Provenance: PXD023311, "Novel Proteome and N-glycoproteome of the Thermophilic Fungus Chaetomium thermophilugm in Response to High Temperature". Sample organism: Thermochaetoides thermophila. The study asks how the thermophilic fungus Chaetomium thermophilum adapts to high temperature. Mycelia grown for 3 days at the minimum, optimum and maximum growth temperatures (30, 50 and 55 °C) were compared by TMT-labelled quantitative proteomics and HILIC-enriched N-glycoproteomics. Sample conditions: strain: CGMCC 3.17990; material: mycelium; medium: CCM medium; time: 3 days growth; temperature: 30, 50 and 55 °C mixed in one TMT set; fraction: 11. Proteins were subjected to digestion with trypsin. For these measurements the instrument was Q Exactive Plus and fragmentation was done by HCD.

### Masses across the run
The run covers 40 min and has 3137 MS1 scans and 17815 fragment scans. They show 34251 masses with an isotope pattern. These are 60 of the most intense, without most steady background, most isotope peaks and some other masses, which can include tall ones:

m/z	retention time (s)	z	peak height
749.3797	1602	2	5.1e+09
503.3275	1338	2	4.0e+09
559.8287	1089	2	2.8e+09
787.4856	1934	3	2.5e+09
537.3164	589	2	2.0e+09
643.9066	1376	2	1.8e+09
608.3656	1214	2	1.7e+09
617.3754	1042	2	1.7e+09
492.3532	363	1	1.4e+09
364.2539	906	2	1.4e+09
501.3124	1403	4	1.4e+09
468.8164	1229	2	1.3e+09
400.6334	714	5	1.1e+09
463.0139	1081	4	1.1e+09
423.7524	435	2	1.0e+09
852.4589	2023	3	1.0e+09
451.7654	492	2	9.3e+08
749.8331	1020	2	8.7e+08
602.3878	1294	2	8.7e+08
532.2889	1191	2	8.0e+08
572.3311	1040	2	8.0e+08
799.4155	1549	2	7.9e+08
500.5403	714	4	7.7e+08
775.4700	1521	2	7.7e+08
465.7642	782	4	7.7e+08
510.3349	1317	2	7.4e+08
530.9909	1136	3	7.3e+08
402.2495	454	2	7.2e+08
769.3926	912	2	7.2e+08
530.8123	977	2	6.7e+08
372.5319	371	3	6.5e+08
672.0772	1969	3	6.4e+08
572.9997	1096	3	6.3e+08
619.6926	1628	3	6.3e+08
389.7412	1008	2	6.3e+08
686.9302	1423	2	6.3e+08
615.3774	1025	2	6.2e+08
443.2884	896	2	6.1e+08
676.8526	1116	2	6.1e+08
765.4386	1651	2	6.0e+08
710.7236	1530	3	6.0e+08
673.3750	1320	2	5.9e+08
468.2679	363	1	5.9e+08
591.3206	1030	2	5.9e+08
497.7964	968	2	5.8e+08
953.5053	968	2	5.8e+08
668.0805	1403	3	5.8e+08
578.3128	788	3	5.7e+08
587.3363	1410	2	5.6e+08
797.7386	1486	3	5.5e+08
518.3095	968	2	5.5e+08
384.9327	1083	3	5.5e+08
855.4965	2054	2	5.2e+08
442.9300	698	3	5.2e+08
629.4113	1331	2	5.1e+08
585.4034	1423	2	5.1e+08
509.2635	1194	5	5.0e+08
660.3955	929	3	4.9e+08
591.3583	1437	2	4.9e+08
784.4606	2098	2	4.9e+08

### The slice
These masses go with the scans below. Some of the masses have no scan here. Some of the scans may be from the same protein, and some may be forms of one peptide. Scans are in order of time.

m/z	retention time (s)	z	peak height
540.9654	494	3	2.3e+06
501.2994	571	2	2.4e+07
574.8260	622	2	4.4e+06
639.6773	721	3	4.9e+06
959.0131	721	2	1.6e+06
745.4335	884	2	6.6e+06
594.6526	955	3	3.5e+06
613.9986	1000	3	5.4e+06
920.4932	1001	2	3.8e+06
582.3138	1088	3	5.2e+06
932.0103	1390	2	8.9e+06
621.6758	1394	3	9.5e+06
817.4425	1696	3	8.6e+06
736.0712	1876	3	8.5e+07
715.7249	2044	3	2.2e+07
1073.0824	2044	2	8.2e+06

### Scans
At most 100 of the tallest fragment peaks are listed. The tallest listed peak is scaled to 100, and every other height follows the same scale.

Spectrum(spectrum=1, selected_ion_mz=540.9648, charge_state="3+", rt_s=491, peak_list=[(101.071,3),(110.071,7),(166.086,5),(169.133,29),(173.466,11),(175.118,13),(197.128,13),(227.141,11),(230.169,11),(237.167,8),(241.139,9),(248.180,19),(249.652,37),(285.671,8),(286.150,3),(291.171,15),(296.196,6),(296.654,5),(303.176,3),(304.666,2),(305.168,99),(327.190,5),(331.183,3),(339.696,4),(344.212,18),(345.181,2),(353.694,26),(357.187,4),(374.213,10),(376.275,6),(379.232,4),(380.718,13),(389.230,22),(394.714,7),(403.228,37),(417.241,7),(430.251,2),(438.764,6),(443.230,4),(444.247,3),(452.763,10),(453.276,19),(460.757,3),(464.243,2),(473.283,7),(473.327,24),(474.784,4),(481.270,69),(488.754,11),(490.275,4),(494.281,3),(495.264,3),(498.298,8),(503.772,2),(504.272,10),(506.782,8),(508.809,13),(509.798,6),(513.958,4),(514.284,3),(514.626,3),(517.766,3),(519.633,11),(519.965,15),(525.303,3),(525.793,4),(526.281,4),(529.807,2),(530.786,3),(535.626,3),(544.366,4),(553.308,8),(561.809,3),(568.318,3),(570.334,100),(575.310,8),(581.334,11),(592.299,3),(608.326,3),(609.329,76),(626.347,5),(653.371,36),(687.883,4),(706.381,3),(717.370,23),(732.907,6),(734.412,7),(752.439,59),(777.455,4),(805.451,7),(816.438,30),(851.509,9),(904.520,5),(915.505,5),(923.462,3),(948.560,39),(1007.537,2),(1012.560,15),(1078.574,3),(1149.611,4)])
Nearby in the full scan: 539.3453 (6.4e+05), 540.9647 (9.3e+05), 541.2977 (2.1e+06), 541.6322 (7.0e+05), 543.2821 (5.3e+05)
Peak identities: y1 (175.118) | y2 (303.176) | y3 (374.213) | y4 (473.283) | y5 (570.334) | y5^2 (285.671) | y6 (717.370) | y7 (816.438) | y8 (915.505) | y9 (1012.560) | y9^2 (506.782) | b1 (344.212) | b2 (481.270) | b2^2 (241.139) | b3 (609.329) | b3^2 (305.168) | b4 (706.381) | b4^2 (353.694) | b5 (805.451) | b5^2 (403.228) | b6 (904.520) | b6^2 (452.763) | b7^2 (526.281) | y2-NH3 (286.150) | y3-NH3 (357.187) | y5-NH3 (553.308) | y6-CH4SO (653.371) | y7-CH4SO (752.439) | y8-CH4SO (851.509) | y9-CH4SO (948.560) | y9-CH4SO^2 (474.784) | b2-NH3 (464.243) | b3-NH3 (592.299) | b3-NH3^2 (296.654) | b4-NH3^2 (345.181) | b5-NH3^2 (394.714) | b6-NH3^2 (444.247) | b7-NH3^2 (517.766) | a2 (453.276) | a3 (581.334) | a5 (777.455) | precursor-CH4SO^3 (519.633) | internal PV-CO (169.133) | internal PV (197.128) | internal PVV (296.196) | internal PVVM[Oxidation] (443.230) | immonium Q (101.071) | immonium H (110.071) | tag ion (230.169) | precursor-CH4SO^3 13C (519.965)
Match: [TMT6plex]-NHQPVVM[Oxidation]PVAQR
Match confidence: 99%
From: Uncharacterized protein (CTHT_0071940, G0SFS4, Chaetomium thermophilum)

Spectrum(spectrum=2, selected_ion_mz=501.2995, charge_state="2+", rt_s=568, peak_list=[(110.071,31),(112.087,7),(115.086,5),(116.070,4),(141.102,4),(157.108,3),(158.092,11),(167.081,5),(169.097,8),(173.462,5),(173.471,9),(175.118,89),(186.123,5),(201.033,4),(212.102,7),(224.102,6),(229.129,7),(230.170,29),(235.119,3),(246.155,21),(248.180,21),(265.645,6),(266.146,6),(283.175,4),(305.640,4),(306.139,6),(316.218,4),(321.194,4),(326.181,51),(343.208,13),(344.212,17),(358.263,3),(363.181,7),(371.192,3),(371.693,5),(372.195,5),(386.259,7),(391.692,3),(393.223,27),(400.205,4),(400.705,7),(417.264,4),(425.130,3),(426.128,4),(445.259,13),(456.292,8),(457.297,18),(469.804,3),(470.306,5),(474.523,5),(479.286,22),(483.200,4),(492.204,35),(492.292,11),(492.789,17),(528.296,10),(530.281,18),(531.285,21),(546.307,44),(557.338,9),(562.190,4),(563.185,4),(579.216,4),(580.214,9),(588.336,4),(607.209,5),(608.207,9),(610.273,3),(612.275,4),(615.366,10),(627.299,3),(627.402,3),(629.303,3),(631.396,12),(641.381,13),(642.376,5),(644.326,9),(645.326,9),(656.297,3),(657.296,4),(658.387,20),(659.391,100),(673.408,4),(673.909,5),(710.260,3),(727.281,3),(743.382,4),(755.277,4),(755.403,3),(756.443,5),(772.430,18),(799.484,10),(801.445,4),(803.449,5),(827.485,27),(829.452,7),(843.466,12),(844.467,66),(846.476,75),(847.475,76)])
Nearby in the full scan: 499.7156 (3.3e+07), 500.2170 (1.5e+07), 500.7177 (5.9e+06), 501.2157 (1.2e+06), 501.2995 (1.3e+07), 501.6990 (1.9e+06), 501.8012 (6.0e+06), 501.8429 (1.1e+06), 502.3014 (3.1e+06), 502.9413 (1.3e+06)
Peak identities: y1 (175.118) | y2 (246.155) | y3 (343.208) | y4 (456.292) | y5 (557.338) | y6 (658.387) | b1 (344.212) | b2 (445.259) | b3 (546.307) | b4 (659.391) | b5 (756.443) | b6 (827.485) | y1-H2O (157.108) | y1-NH3 (158.092) | y2-NH3 (229.129) | y3-NH3 (326.181) | b3-H2O (528.296) | b4-H2O (641.381) | a1 (316.218) | a2 (417.264) | a4 (631.396) | a6 (799.484) | precursor-H2O^2 (492.292) | precursor-NH3^2 (492.789) | immonium R-NH3 (112.087) | tag ion (230.170)
Match: [TMT6plex]-NTTLPAR
Match confidence: 99%
From: Putative mitochondrial 40s ribosomal protein (CTHT_0014780, G0S1T8, Chaetomium thermophilum)

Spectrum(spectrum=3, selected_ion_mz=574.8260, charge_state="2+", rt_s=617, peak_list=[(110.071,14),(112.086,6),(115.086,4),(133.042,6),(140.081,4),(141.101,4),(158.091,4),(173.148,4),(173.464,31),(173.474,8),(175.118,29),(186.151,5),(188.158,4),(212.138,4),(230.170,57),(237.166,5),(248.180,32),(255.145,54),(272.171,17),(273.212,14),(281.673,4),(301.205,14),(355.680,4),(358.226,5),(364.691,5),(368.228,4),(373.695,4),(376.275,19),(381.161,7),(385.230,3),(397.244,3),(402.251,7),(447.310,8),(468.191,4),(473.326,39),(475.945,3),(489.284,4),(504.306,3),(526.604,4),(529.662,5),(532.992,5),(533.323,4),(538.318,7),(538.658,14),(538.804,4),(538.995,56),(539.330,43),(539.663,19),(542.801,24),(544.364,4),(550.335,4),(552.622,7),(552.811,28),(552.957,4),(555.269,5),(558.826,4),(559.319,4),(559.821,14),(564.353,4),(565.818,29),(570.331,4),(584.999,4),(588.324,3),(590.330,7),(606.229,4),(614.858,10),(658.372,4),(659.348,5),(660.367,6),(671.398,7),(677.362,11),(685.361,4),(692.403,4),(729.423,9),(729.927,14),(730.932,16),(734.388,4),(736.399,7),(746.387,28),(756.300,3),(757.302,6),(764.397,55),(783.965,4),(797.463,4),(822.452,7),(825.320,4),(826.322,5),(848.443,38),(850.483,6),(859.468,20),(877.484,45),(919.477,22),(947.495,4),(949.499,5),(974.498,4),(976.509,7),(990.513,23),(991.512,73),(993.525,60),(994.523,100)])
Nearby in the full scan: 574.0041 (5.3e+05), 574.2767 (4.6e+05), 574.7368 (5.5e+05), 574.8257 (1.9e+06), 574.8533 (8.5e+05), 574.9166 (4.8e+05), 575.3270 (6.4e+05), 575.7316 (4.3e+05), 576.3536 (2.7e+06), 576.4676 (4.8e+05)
Peak identities: y1 (175.118) | y2 (272.171) | y5 (559.319) | y6 (660.367) | y8 (848.443) | b1 (301.205) | b2 (402.251) | b3 (489.284) | b4 (590.330) | b5 (677.362) | b6 (764.397) | b7 (877.484) | y1-NH3 (158.091) | y2-NH3 (255.145) | y3-NH3 (368.228) | b5-H2O (659.348) | b6-H2O (746.387) | b7-H2O (859.468) | a1 (273.212) | a6 (736.399) | precursor-H2O^2 (565.818) | immonium R-NH3 (112.086) | tag ion (230.170)
Match: [TMT6plex]-ATSTSSLPR
Match confidence: 99%
From: Uncharacterized protein (CTHT_0068150, G0SGZ9, Chaetomium thermophilum)

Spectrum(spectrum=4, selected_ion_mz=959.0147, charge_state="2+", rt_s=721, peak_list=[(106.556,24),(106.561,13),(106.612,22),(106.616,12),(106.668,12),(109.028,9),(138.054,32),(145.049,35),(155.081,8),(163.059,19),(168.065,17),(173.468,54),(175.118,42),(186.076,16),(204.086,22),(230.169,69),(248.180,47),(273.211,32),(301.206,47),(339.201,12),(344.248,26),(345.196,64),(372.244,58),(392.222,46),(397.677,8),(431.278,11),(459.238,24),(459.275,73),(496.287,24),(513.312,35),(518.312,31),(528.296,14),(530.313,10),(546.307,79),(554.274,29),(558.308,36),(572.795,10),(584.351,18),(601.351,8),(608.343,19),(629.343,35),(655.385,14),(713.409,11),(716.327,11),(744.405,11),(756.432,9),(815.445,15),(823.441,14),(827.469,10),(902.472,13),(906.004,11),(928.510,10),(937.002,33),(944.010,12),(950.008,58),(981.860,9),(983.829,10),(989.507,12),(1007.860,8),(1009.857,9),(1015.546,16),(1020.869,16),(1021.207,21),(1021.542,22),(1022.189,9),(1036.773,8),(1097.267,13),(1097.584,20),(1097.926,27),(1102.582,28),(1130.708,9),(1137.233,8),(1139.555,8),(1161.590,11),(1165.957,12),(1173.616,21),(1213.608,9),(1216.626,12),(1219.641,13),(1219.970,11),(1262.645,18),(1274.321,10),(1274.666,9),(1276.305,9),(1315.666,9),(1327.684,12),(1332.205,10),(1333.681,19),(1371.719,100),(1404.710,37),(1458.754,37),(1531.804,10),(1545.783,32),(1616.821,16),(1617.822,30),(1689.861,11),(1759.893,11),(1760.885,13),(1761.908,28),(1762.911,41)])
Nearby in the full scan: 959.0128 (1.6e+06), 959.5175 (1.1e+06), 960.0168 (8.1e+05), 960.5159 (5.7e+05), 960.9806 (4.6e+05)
Peak identities: y1 (175.118) | y5 (513.312) | y6 (584.351) | y7 (655.385) | y8 (756.432) | y9 (827.469) | y10 (928.510) | y11 (1015.546) | y12 (1102.582) | y13 (1173.616) | y14 (1274.666) | y15 (1371.719) | y16 (1458.754) | y17 (1545.783) | y18 (1616.821) | b1 (301.206) | b2 (372.244) | b3 (459.275) | b4 (546.307) | b6 (744.405) | b7 (815.445) | b8 (902.472) | b9 (989.507) | b11 (1161.590) | b12 (1262.645) | b13 (1333.681) | b14 (1404.710) | y5-NH3 (496.287) | b4-H2O (528.296) | b13-H2O (1315.666) | a1 (273.211) | a2 (344.248) | a3 (431.278) | a4 (518.312) | precursor-H2O^2 (950.008) | internal PG (155.081) | internal APGI (339.201) | tag ion (230.169) | y18 13C (1617.822)
Match: [TMT6plex]-AASSPTASSTATAAPGIAR
Match confidence: 99%
From: Uncharacterized protein (CTHT_0063810, G0SEH9, Chaetomium thermophilum)

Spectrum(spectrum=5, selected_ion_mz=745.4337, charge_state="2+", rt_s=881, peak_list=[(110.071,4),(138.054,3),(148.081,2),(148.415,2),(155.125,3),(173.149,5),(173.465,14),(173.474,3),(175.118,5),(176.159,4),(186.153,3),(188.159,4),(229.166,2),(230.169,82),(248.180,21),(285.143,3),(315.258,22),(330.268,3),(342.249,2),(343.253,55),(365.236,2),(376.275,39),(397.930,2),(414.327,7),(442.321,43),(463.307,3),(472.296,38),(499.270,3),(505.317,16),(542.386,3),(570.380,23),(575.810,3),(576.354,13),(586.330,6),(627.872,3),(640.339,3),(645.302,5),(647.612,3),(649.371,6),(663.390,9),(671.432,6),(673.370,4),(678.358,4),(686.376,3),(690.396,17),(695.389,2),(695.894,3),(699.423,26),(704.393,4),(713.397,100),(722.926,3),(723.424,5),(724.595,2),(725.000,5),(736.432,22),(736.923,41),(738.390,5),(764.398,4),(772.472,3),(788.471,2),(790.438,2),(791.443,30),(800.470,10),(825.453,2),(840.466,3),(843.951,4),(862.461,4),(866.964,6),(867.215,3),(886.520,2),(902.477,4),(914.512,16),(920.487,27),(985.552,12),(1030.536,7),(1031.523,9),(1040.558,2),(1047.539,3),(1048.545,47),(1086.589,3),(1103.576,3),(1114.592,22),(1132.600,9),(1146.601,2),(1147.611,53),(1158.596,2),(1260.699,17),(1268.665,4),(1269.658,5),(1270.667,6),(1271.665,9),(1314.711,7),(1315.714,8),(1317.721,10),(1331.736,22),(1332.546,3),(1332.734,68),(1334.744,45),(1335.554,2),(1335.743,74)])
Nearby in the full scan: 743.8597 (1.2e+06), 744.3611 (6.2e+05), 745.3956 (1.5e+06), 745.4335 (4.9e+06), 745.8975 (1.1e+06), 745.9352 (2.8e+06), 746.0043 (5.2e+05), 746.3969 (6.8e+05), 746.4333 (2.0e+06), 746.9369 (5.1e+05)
Peak identities: y1 (376.275) | y2 (505.317) | y3 (576.354) | y4 (690.396) | y5 (791.443) | y6 (920.487) | y7 (1048.545) | y8 (1147.611) | b1 (343.253) | b2 (442.321) | b3 (570.380) | b4 (699.423) | b5 (800.470) | b6 (914.512) | b7 (985.552) | b8 (1114.592) | y4-NH3 (673.370) | y6-H2O (902.477) | y7-H2O (1030.536) | y7-NH3 (1031.523) | a1 (315.258) | a2 (414.327) | a3 (542.386) | a5 (772.472) | a6 (886.520) | a8 (1086.589) | precursor-H2O^2 (736.432) | precursor-NH3^2 (736.923) | tag ion (230.169)
Match: [TMT6plex]-LVQETNAEK[TMT6plex]
Match confidence: 99%
From: Uncharacterized protein (CTHT_0063810, G0SEH9, Chaetomium thermophilum)

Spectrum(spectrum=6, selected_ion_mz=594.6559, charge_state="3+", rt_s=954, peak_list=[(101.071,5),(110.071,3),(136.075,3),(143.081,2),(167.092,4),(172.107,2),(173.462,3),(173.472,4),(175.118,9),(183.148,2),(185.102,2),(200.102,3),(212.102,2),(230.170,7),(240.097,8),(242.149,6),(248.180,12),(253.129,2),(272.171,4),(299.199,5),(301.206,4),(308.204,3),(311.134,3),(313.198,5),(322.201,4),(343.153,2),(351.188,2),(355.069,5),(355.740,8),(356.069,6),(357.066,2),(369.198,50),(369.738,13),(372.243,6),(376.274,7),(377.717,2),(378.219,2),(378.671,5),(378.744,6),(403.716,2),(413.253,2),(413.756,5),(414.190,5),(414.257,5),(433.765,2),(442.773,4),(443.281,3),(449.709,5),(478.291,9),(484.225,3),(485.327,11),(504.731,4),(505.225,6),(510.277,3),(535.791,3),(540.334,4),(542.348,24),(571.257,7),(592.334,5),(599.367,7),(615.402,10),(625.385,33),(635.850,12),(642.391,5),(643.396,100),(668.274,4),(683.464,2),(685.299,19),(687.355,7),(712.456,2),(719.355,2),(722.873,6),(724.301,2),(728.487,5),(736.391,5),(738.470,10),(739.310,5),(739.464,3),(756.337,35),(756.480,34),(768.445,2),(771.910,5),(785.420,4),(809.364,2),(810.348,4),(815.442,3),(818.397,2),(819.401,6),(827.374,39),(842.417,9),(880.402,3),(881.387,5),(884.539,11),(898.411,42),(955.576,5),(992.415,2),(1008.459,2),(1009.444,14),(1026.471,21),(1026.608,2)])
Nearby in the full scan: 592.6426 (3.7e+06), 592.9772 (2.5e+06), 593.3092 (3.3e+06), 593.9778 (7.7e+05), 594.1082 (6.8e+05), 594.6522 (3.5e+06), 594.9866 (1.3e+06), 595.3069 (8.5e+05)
Peak identities: y1 (175.118) | y2 (369.198) | y2^2 (185.102) | y3 (484.225) | y4 (571.257) | y5 (685.299) | y5^2 (343.153) | y6 (756.337) | y6^2 (378.671) | y7 (827.374) | y7^2 (414.190) | y8 (898.411) | y8^2 (449.709) | y9 (1026.471) | b1 (301.206) | b2 (372.243) | b3 (485.327) | b4 (542.348) | b5 (643.396) | b6 (756.480) | b7 (884.539) | b8 (955.576) | b9 (1026.608) | y2-H2O (351.188) | y5-NH3 (668.274) | y6-NH3 (739.310) | y7-H2O (809.364) | y7-NH3 (810.348) | y8-H2O (880.402) | y8-NH3 (881.387) | y9-H2O (1008.459) | y9-NH3 (1009.444) | y9-H2O^2 (504.731) | y9-NH3^2 (505.225) | b5-H2O (625.385) | b6-H2O (738.470) | a5 (615.402) | a6 (728.487) | internal AA (143.081) | internal QA-CO (172.107) | internal QA (200.102) | internal IQ (242.149) | immonium Q (101.071) | immonium H (110.071) | tag ion (230.170)
Match: [TMT6plex]-AALGTIQAAANSDH[Carbamidomethyl]R
Match confidence: 90%
From: Eukaryotic translation initiation factor 3 subunit F (CTHT_0051990, G0SDJ3, Chaetomium thermophilum)

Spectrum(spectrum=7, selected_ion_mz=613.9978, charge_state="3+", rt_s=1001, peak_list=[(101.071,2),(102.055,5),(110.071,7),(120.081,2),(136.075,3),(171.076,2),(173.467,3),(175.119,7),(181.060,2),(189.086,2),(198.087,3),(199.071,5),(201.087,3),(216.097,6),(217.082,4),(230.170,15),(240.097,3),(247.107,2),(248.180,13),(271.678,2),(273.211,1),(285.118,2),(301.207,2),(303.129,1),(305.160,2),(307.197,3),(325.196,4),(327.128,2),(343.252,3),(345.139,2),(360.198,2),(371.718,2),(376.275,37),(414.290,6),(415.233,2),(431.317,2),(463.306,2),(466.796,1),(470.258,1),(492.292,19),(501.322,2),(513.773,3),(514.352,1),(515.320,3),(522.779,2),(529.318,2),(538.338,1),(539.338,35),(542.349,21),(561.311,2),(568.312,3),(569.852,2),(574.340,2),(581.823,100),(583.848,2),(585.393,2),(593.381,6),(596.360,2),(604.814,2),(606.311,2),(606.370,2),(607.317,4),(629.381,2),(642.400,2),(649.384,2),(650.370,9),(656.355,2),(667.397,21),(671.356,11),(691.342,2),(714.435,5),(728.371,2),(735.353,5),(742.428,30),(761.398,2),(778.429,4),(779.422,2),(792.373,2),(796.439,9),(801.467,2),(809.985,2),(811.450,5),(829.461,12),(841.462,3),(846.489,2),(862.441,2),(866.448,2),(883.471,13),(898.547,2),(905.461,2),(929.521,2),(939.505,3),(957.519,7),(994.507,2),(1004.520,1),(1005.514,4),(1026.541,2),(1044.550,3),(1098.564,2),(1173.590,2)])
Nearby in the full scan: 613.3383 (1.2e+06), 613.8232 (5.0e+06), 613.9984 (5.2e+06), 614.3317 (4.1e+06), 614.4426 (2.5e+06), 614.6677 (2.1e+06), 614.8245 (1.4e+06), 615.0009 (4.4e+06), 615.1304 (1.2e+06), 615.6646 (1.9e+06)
Peak identities: y1 (376.275) | y2 (539.338) | y3 (667.397) | y4 (796.439) | y5 (883.471) | y7 (1098.564) | b1 (343.252) | b2 (414.290) | b3 (542.349) | b5 (742.428) | b6 (829.461) | b7 (957.519) | b8 (1044.550) | b9 (1173.590) | y3-H2O (649.384) | y3-NH3 (650.370) | y4-H2O (778.429) | y5-NH3 (866.448) | y6-NH3 (994.507) | b4-NH3 (596.360) | b6-H2O (811.450) | b7-H2O (939.505) | b8-H2O (1026.541) | a3 (514.352) | a5 (714.435) | a6 (801.467) | a7 (929.521) | internal ES-CO (189.086) | internal SQ-H2O (198.087) | internal ES-H2O (199.071) | internal AE (201.087) | internal SQ (216.097) | internal ES (217.082) | internal SQS-H2O (285.118) | internal SQS (303.129) | internal ESQ-H2O (327.128) | internal ESQ (345.139) | immonium Q (101.071) | immonium E (102.055) | immonium Y (136.075) | tag ion (230.170)
Match: [TMT6plex]-LAQAESQSEQYK[TMT6plex]
Match confidence: 99%
From: Uncharacterized protein (CTHT_0063810, G0SEH9, Chaetomium thermophilum)

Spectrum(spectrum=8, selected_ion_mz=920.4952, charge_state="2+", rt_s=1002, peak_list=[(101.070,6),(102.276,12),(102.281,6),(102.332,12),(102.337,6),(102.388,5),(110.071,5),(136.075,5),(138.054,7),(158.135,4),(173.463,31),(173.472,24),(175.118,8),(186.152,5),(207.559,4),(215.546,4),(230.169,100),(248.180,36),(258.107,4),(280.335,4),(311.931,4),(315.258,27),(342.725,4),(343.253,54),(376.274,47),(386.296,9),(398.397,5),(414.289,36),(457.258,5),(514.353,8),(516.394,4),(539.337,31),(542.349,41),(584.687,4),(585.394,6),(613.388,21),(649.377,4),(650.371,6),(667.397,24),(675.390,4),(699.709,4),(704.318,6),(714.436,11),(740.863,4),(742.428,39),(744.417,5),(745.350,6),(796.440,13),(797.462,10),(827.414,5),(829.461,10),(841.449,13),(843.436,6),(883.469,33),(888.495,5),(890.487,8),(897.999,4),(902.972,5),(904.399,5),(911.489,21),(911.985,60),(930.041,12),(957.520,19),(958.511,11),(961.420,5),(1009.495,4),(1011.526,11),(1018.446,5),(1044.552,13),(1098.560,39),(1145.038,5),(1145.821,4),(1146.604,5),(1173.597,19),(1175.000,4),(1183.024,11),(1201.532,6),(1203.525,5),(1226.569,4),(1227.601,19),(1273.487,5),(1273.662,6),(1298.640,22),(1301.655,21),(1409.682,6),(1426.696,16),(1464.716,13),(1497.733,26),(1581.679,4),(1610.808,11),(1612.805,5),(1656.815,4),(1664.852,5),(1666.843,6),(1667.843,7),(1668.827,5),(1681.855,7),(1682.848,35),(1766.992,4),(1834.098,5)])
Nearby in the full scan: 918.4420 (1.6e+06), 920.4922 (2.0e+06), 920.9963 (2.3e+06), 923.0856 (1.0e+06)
The same neutral mass as scan 7, at another charge and at about the same time. Shared peaks include scan 7's b8, b9, y1, y2, y3, y4, y5 and y7.
Peak identities: y1 (376.274) | y2 (539.337) | y3 (667.397) | y4 (796.440) | y5 (883.469) | y6 (1011.526) | y7 (1098.560) | y8 (1227.601) | y9 (1298.640) | y10 (1426.696) | y11 (1497.733) | b1 (343.253) | b2 (414.289) | b3 (542.349) | b4 (613.388) | b5 (742.428) | b6 (829.461) | b7 (957.520) | b8 (1044.552) | b9 (1173.597) | b10 (1301.655) | b11 (1464.716) | y3-NH3 (650.371) | y10-NH3 (1409.682) | y11-NH3^2 (740.863) | a1 (315.258) | a2 (386.296) | a3 (514.353) | a4 (585.394) | a5 (714.436) | a10 (1273.662) | precursor-H2O^2 (911.489) | precursor-NH3^2 (911.985) | internal EQ (258.107) | immonium Q (101.070) | immonium Y (136.075) | tag ion (230.169)
Match: [TMT6plex]-LAQAESQSEQYK[TMT6plex]
Match confidence: 99%
From: Uncharacterized protein (CTHT_0063810, G0SEH9, Chaetomium thermophilum)

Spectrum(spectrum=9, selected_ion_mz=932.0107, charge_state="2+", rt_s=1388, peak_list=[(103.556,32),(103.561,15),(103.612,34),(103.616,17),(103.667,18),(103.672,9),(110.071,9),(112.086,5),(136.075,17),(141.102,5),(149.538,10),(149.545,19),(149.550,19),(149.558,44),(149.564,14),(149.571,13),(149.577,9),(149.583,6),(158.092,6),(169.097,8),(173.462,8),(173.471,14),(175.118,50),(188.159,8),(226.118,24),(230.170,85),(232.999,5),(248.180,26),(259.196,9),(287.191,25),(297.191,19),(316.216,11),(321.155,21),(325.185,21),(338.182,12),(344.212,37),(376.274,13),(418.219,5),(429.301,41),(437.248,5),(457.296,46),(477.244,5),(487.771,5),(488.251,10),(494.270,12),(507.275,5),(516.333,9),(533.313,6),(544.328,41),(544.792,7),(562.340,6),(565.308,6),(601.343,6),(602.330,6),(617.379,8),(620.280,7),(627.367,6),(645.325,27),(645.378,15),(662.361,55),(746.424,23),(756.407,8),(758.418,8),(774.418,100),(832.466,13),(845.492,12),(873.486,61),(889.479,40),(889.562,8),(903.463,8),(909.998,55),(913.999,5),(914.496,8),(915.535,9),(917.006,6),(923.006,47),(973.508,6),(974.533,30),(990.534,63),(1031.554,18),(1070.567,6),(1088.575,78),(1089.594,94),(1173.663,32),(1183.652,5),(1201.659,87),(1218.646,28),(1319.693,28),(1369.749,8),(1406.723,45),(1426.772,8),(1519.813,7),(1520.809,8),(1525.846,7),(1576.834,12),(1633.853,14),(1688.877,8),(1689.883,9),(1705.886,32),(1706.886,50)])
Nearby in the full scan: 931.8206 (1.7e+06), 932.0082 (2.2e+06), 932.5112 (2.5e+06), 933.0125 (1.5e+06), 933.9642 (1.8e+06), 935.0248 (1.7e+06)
Peak identities: y1 (175.118) | y2 (338.182) | y3 (437.248) | y4 (494.270) | y5 (565.308) | y6 (662.361) | y8 (832.466) | y9 (889.479) | y10 (990.534) | y11 (1089.594) | y12 (1218.646) | y13 (1319.693) | y14 (1406.723) | y15 (1519.813) | y16 (1576.834) | b1 (287.191) | b2 (344.212) | b3 (457.296) | b4 (544.328) | b5 (645.378) | b6 (774.418) | b7 (873.486) | b8 (974.533) | b9 (1031.554) | b10 (1088.575) | b11 (1201.659) | b13 (1369.749) | b14 (1426.772) | b15 (1525.846) | y1-NH3 (158.092) | y2-NH3 (321.155) | y4-NH3 (477.244) | y7-NH3 (758.418) | y10-NH3 (973.508) | b5-H2O (627.367) | b6-H2O (756.407) | b10-H2O (1070.567) | b11-H2O (1183.652) | a1 (259.196) | a2 (316.216) | a3 (429.301) | a4 (516.333) | a5 (617.379) | a6 (746.424) | a7 (845.492) | a11 (1173.663) | precursor-H2O^2 (923.006) | internal PA-CO (141.102) | internal PA (169.097) | internal PAG (226.118) | internal GGLP (325.185) | internal PAGVY (488.251) | immonium R-NH3 (112.086) | immonium Y (136.075) | tag ion (230.170) | y15 13C (1520.809)
Match: [TMT6plex]-GGLSTEVTGGLPAGVYR
Match confidence: 99%
From: Uncharacterized protein (CTHT_0071940, G0SFS4, Chaetomium thermophilum)

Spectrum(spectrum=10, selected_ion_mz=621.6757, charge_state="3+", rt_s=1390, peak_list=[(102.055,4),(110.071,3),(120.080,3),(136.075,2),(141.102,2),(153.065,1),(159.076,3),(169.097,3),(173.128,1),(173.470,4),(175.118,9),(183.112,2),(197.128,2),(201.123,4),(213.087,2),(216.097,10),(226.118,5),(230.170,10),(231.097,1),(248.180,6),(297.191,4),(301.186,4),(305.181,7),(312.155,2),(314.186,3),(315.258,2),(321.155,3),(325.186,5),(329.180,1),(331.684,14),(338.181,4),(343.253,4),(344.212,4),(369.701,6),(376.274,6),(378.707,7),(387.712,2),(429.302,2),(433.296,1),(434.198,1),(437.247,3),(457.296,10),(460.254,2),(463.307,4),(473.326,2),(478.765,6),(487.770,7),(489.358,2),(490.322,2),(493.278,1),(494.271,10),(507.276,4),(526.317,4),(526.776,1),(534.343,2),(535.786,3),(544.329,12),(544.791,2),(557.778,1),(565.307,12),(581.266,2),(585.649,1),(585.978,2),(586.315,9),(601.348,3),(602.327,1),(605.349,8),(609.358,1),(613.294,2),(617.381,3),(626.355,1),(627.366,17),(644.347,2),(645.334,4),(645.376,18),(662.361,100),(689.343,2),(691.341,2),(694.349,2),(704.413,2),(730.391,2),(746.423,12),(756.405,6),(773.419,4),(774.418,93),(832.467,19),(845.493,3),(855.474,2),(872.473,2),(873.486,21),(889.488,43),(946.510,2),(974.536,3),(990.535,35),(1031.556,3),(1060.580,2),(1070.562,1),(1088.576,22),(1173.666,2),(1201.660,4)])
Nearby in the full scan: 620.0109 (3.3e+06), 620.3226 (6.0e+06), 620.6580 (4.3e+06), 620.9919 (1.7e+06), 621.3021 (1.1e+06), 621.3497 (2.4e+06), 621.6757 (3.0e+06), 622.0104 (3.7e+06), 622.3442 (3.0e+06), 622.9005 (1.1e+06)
Same neutral mass as scan 9, in a different charge state and at about the same time. Recurring here: scan 9's y2, y3, y4, y5, y6, y8, y9 and y10.
Peak identities: y1 (175.118) | y2 (338.181) | y3 (437.247) | y4 (494.271) | y5 (565.307) | y6 (662.361) | y6^2 (331.684) | y8 (832.467) | y9 (889.488) | y10 (990.535) | y15^3 (507.276) | b2 (344.212) | b3 (457.296) | b4 (544.329) | b5 (645.376) | b6 (774.418) | b7 (873.486) | b8 (974.536) | b9 (1031.556) | b10 (1088.576) | b11 (1201.660) | y2-NH3 (321.155) | y6-NH3 (645.334) | b4-H2O (526.317) | b5-H2O (627.366) | b6-H2O (756.405) | b7-H2O (855.474) | b10-H2O (1070.562) | a3 (429.302) | a5 (617.381) | a6 (746.423) | a7 (845.493) | a10 (1060.580) | a11 (1173.666) | internal PA-CO (141.102) | internal TG (159.076) | internal PA (169.097) | internal LS-CO (173.128) | internal LS-H2O (183.112) | internal LS (201.123) | internal TE-H2O (213.087) | internal TGG (216.097) | internal PAG (226.118) | internal TE (231.097) | internal GGLP (325.186) | internal TGGL (329.180) | immonium E (102.055) | immonium Y (136.075) | tag ion (230.170)
Match: [TMT6plex]-GGLSTEVTGGLPAGVYR
Match confidence: 99%
From: Uncharacterized protein (CTHT_0071940, G0SFS4, Chaetomium thermophilum)

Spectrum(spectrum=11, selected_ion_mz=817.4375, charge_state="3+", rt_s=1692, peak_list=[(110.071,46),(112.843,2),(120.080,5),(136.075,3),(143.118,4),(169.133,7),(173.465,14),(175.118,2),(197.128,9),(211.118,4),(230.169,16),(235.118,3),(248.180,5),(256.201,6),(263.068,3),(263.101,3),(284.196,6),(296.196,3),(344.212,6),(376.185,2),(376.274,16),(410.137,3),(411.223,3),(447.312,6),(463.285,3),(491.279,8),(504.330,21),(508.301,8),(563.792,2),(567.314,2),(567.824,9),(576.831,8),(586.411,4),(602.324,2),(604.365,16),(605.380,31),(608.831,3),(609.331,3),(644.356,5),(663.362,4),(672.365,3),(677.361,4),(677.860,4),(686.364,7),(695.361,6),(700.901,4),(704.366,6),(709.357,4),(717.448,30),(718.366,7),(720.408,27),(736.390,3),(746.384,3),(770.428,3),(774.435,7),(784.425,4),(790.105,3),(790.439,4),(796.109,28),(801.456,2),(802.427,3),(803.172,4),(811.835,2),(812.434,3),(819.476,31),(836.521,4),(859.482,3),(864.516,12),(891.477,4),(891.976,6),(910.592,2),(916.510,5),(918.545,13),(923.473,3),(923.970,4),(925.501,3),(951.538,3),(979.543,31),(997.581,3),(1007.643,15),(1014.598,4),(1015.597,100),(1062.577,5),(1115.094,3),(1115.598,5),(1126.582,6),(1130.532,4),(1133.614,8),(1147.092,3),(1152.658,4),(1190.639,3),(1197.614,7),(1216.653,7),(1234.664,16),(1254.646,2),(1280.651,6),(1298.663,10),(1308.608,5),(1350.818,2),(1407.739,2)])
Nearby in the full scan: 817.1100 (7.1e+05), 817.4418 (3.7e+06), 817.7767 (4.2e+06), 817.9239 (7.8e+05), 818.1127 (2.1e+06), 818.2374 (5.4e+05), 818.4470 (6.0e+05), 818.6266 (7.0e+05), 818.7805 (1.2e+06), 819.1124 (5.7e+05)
Peak identities: y1 (376.274) | y2 (447.312) | y3 (504.330) | y4 (605.380) | y5 (720.408) | y6 (819.476) | y7 (918.545) | y8 (1015.597) | y8^2 (508.301) | y9 (1152.658) | y9^2 (576.831) | y12^2 (736.390) | b1 (344.212) | b2 (491.279) | b3 (604.365) | b4 (717.448) | b5 (864.516) | b6 (979.543) | b7 (1126.582) | b8 (1197.614) | b9 (1298.663) | b10^2 (718.366) | b14^2 (923.473) | y8-H2O (997.581) | y9-H2O^2 (567.824) | b7-CH4SO (1062.577) | b8-CH4SO (1133.614) | b9-CH4SO (1234.664) | b9-H2O (1280.651) | b10-H2O^2 (709.357) | a2 (463.285) | a5 (836.521) | precursor-CH4SO^3 (796.109) | internal PV-CO (169.133) | internal PV (197.128) | internal HP (235.118) | internal DM[Oxidation] (263.068) | internal FD (263.101) | internal PVV (296.196) | internal LFD (376.185) | internal FDM[Oxidation] (410.137) | internal PVVD (411.223) | immonium H (110.071) | immonium F (120.080) | tag ion (230.169) | b14^2 13C (923.970)
Match: [TMT6plex]-NFLLFDM[Oxidation]ATHPVVDTGAK[TMT6plex]
Match confidence: 99%
From: Vacuolar protein sorting-associated protein 74 (CTHT_0017380, G0S2I8, Chaetomium thermophilum)

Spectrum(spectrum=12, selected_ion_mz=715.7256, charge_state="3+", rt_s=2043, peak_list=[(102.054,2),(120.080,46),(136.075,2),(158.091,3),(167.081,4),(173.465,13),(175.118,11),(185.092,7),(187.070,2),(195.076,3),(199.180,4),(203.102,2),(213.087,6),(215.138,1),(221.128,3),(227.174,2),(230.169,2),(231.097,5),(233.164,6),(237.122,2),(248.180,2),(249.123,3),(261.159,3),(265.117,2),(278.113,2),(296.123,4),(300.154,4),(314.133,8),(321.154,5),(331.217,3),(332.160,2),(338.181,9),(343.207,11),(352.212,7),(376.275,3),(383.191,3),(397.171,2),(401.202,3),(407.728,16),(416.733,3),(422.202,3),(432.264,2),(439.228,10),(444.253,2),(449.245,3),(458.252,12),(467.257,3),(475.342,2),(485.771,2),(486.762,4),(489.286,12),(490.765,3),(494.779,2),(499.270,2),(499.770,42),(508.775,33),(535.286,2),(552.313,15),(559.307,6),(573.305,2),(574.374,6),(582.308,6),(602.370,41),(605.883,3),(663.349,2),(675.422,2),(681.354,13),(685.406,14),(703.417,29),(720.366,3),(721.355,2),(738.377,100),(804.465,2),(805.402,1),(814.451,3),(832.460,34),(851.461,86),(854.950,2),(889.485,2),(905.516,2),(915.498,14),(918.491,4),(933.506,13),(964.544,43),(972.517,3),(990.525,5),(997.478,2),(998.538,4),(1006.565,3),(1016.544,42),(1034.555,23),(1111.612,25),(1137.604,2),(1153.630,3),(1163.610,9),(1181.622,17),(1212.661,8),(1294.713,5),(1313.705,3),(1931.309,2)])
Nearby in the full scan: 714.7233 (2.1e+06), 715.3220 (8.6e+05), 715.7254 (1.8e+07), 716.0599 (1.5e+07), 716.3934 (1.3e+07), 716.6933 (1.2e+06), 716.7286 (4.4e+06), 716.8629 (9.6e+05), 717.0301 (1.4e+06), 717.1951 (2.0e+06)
Peak identities: y1 (175.118) | y2 (338.181) | y3 (439.228) | y4 (552.313) | y5 (681.354) | y6 (738.377) | y7 (851.461) | y8 (964.544) | y9 (1111.612) | y10 (1212.661) | y11 (1313.705) | b1 (331.217) | b2 (432.264) | b3 (489.286) | b4 (602.370) | b5 (703.417) | b6 (832.460) | b7 (933.506) | b8 (1034.555) | b9 (1181.622) | b10 (1294.713) | y1-NH3 (158.091) | y2-NH3 (321.154) | y3-NH3 (422.202) | y4-NH3 (535.286) | y5-H2O (663.349) | y6-H2O (720.366) | y6-NH3 (721.355) | b5-H2O (685.406) | b6-H2O (814.451) | b7-H2O (915.498) | b8-H2O (1016.544) | b9-H2O (1163.610) | a4 (574.374) | a5 (675.422) | a6 (804.465) | a7 (905.516) | a8 (1006.565) | a9 (1153.630) | internal TT-H2O (185.092) | internal GE (187.070) | internal II-CO (199.180) | internal TT (203.102) | internal TE-H2O (213.087) | internal IT (215.138) | internal TF-CO (221.128) | internal II (227.174) | internal TE (231.097) | internal FI-CO (233.164) | internal TY-CO (237.122) | internal TF (249.123) | internal FI (261.159) | internal TY (265.117) | internal IGE (300.154) | internal GITE (401.202) | immonium E (102.054) | immonium F (120.080) | immonium Y (136.075) | tag ion (230.169)
Match: [TMT6plex]-TTGITETTFIIGELTYR
Match confidence: 99%
From: Uncharacterized protein (CTHT_0022920, G0S4I2, Chaetomium thermophilum)

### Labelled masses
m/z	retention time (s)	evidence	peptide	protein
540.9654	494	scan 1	[TMT6plex]-NHQPVVM[Oxidation]PVAQR	Uncharacterized protein (G0SFS4)
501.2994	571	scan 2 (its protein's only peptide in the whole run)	[TMT6plex]-NTTLPAR	Putative mitochondrial 40s ribosomal protein (G0S1T8) (rests on one peptide)
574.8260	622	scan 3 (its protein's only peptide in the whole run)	[TMT6plex]-ATSTSSLPR	Uncharacterized protein (G0SGZ9) (rests on one peptide)
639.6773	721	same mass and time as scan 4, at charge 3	[TMT6plex]-AASSPTASSTATAAPGIAR	Uncharacterized protein (G0SEH9)
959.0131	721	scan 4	[TMT6plex]-AASSPTASSTATAAPGIAR	Uncharacterized protein (G0SEH9)
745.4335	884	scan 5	[TMT6plex]-LVQETNAEK[TMT6plex]	Uncharacterized protein (G0SEH9)
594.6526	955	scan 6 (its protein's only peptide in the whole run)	[TMT6plex]-AALGTIQAAANSDH[Carbamidomethyl]R	Eukaryotic translation initiation factor 3 subunit F (G0SDJ3) (rests on one peptide)
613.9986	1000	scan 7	[TMT6plex]-LAQAESQSEQYK[TMT6plex]	Uncharacterized protein (G0SEH9)
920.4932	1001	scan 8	[TMT6plex]-LAQAESQSEQYK[TMT6plex]	Uncharacterized protein (G0SEH9)
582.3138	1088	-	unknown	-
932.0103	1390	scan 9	[TMT6plex]-GGLSTEVTGGLPAGVYR	Uncharacterized protein (G0SFS4)
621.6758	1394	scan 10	[TMT6plex]-GGLSTEVTGGLPAGVYR	Uncharacterized protein (G0SFS4)
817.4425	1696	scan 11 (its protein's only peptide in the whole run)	[TMT6plex]-NFLLFDM[Oxidation]ATHPVVDTGAK[TMT6plex]	Vacuolar protein sorting-associated protein 74 (G0S2I8) (rests on one peptide)
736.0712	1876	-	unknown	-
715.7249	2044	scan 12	[TMT6plex]-TTGITETTFIIGELTYR	Uncharacterized protein (G0S4I2)
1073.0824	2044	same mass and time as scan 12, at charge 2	[TMT6plex]-TTGITETTFIIGELTYR	Uncharacterized protein (G0S4I2)

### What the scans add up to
- Scans 1, 9 and 10: 2 peptides of Uncharacterized protein (CTHT_0071940, G0SFS4, Chaetomium thermophilum). These scans cover residues 94-110 and 119-130 of its 143 residues.
- Scans 4, 5, 7 and 8: 3 peptides of Uncharacterized protein (CTHT_0063810, G0SEH9, Chaetomium thermophilum). These scans cover residues 29-47, 110-121 and 620-628 of its 653 residues.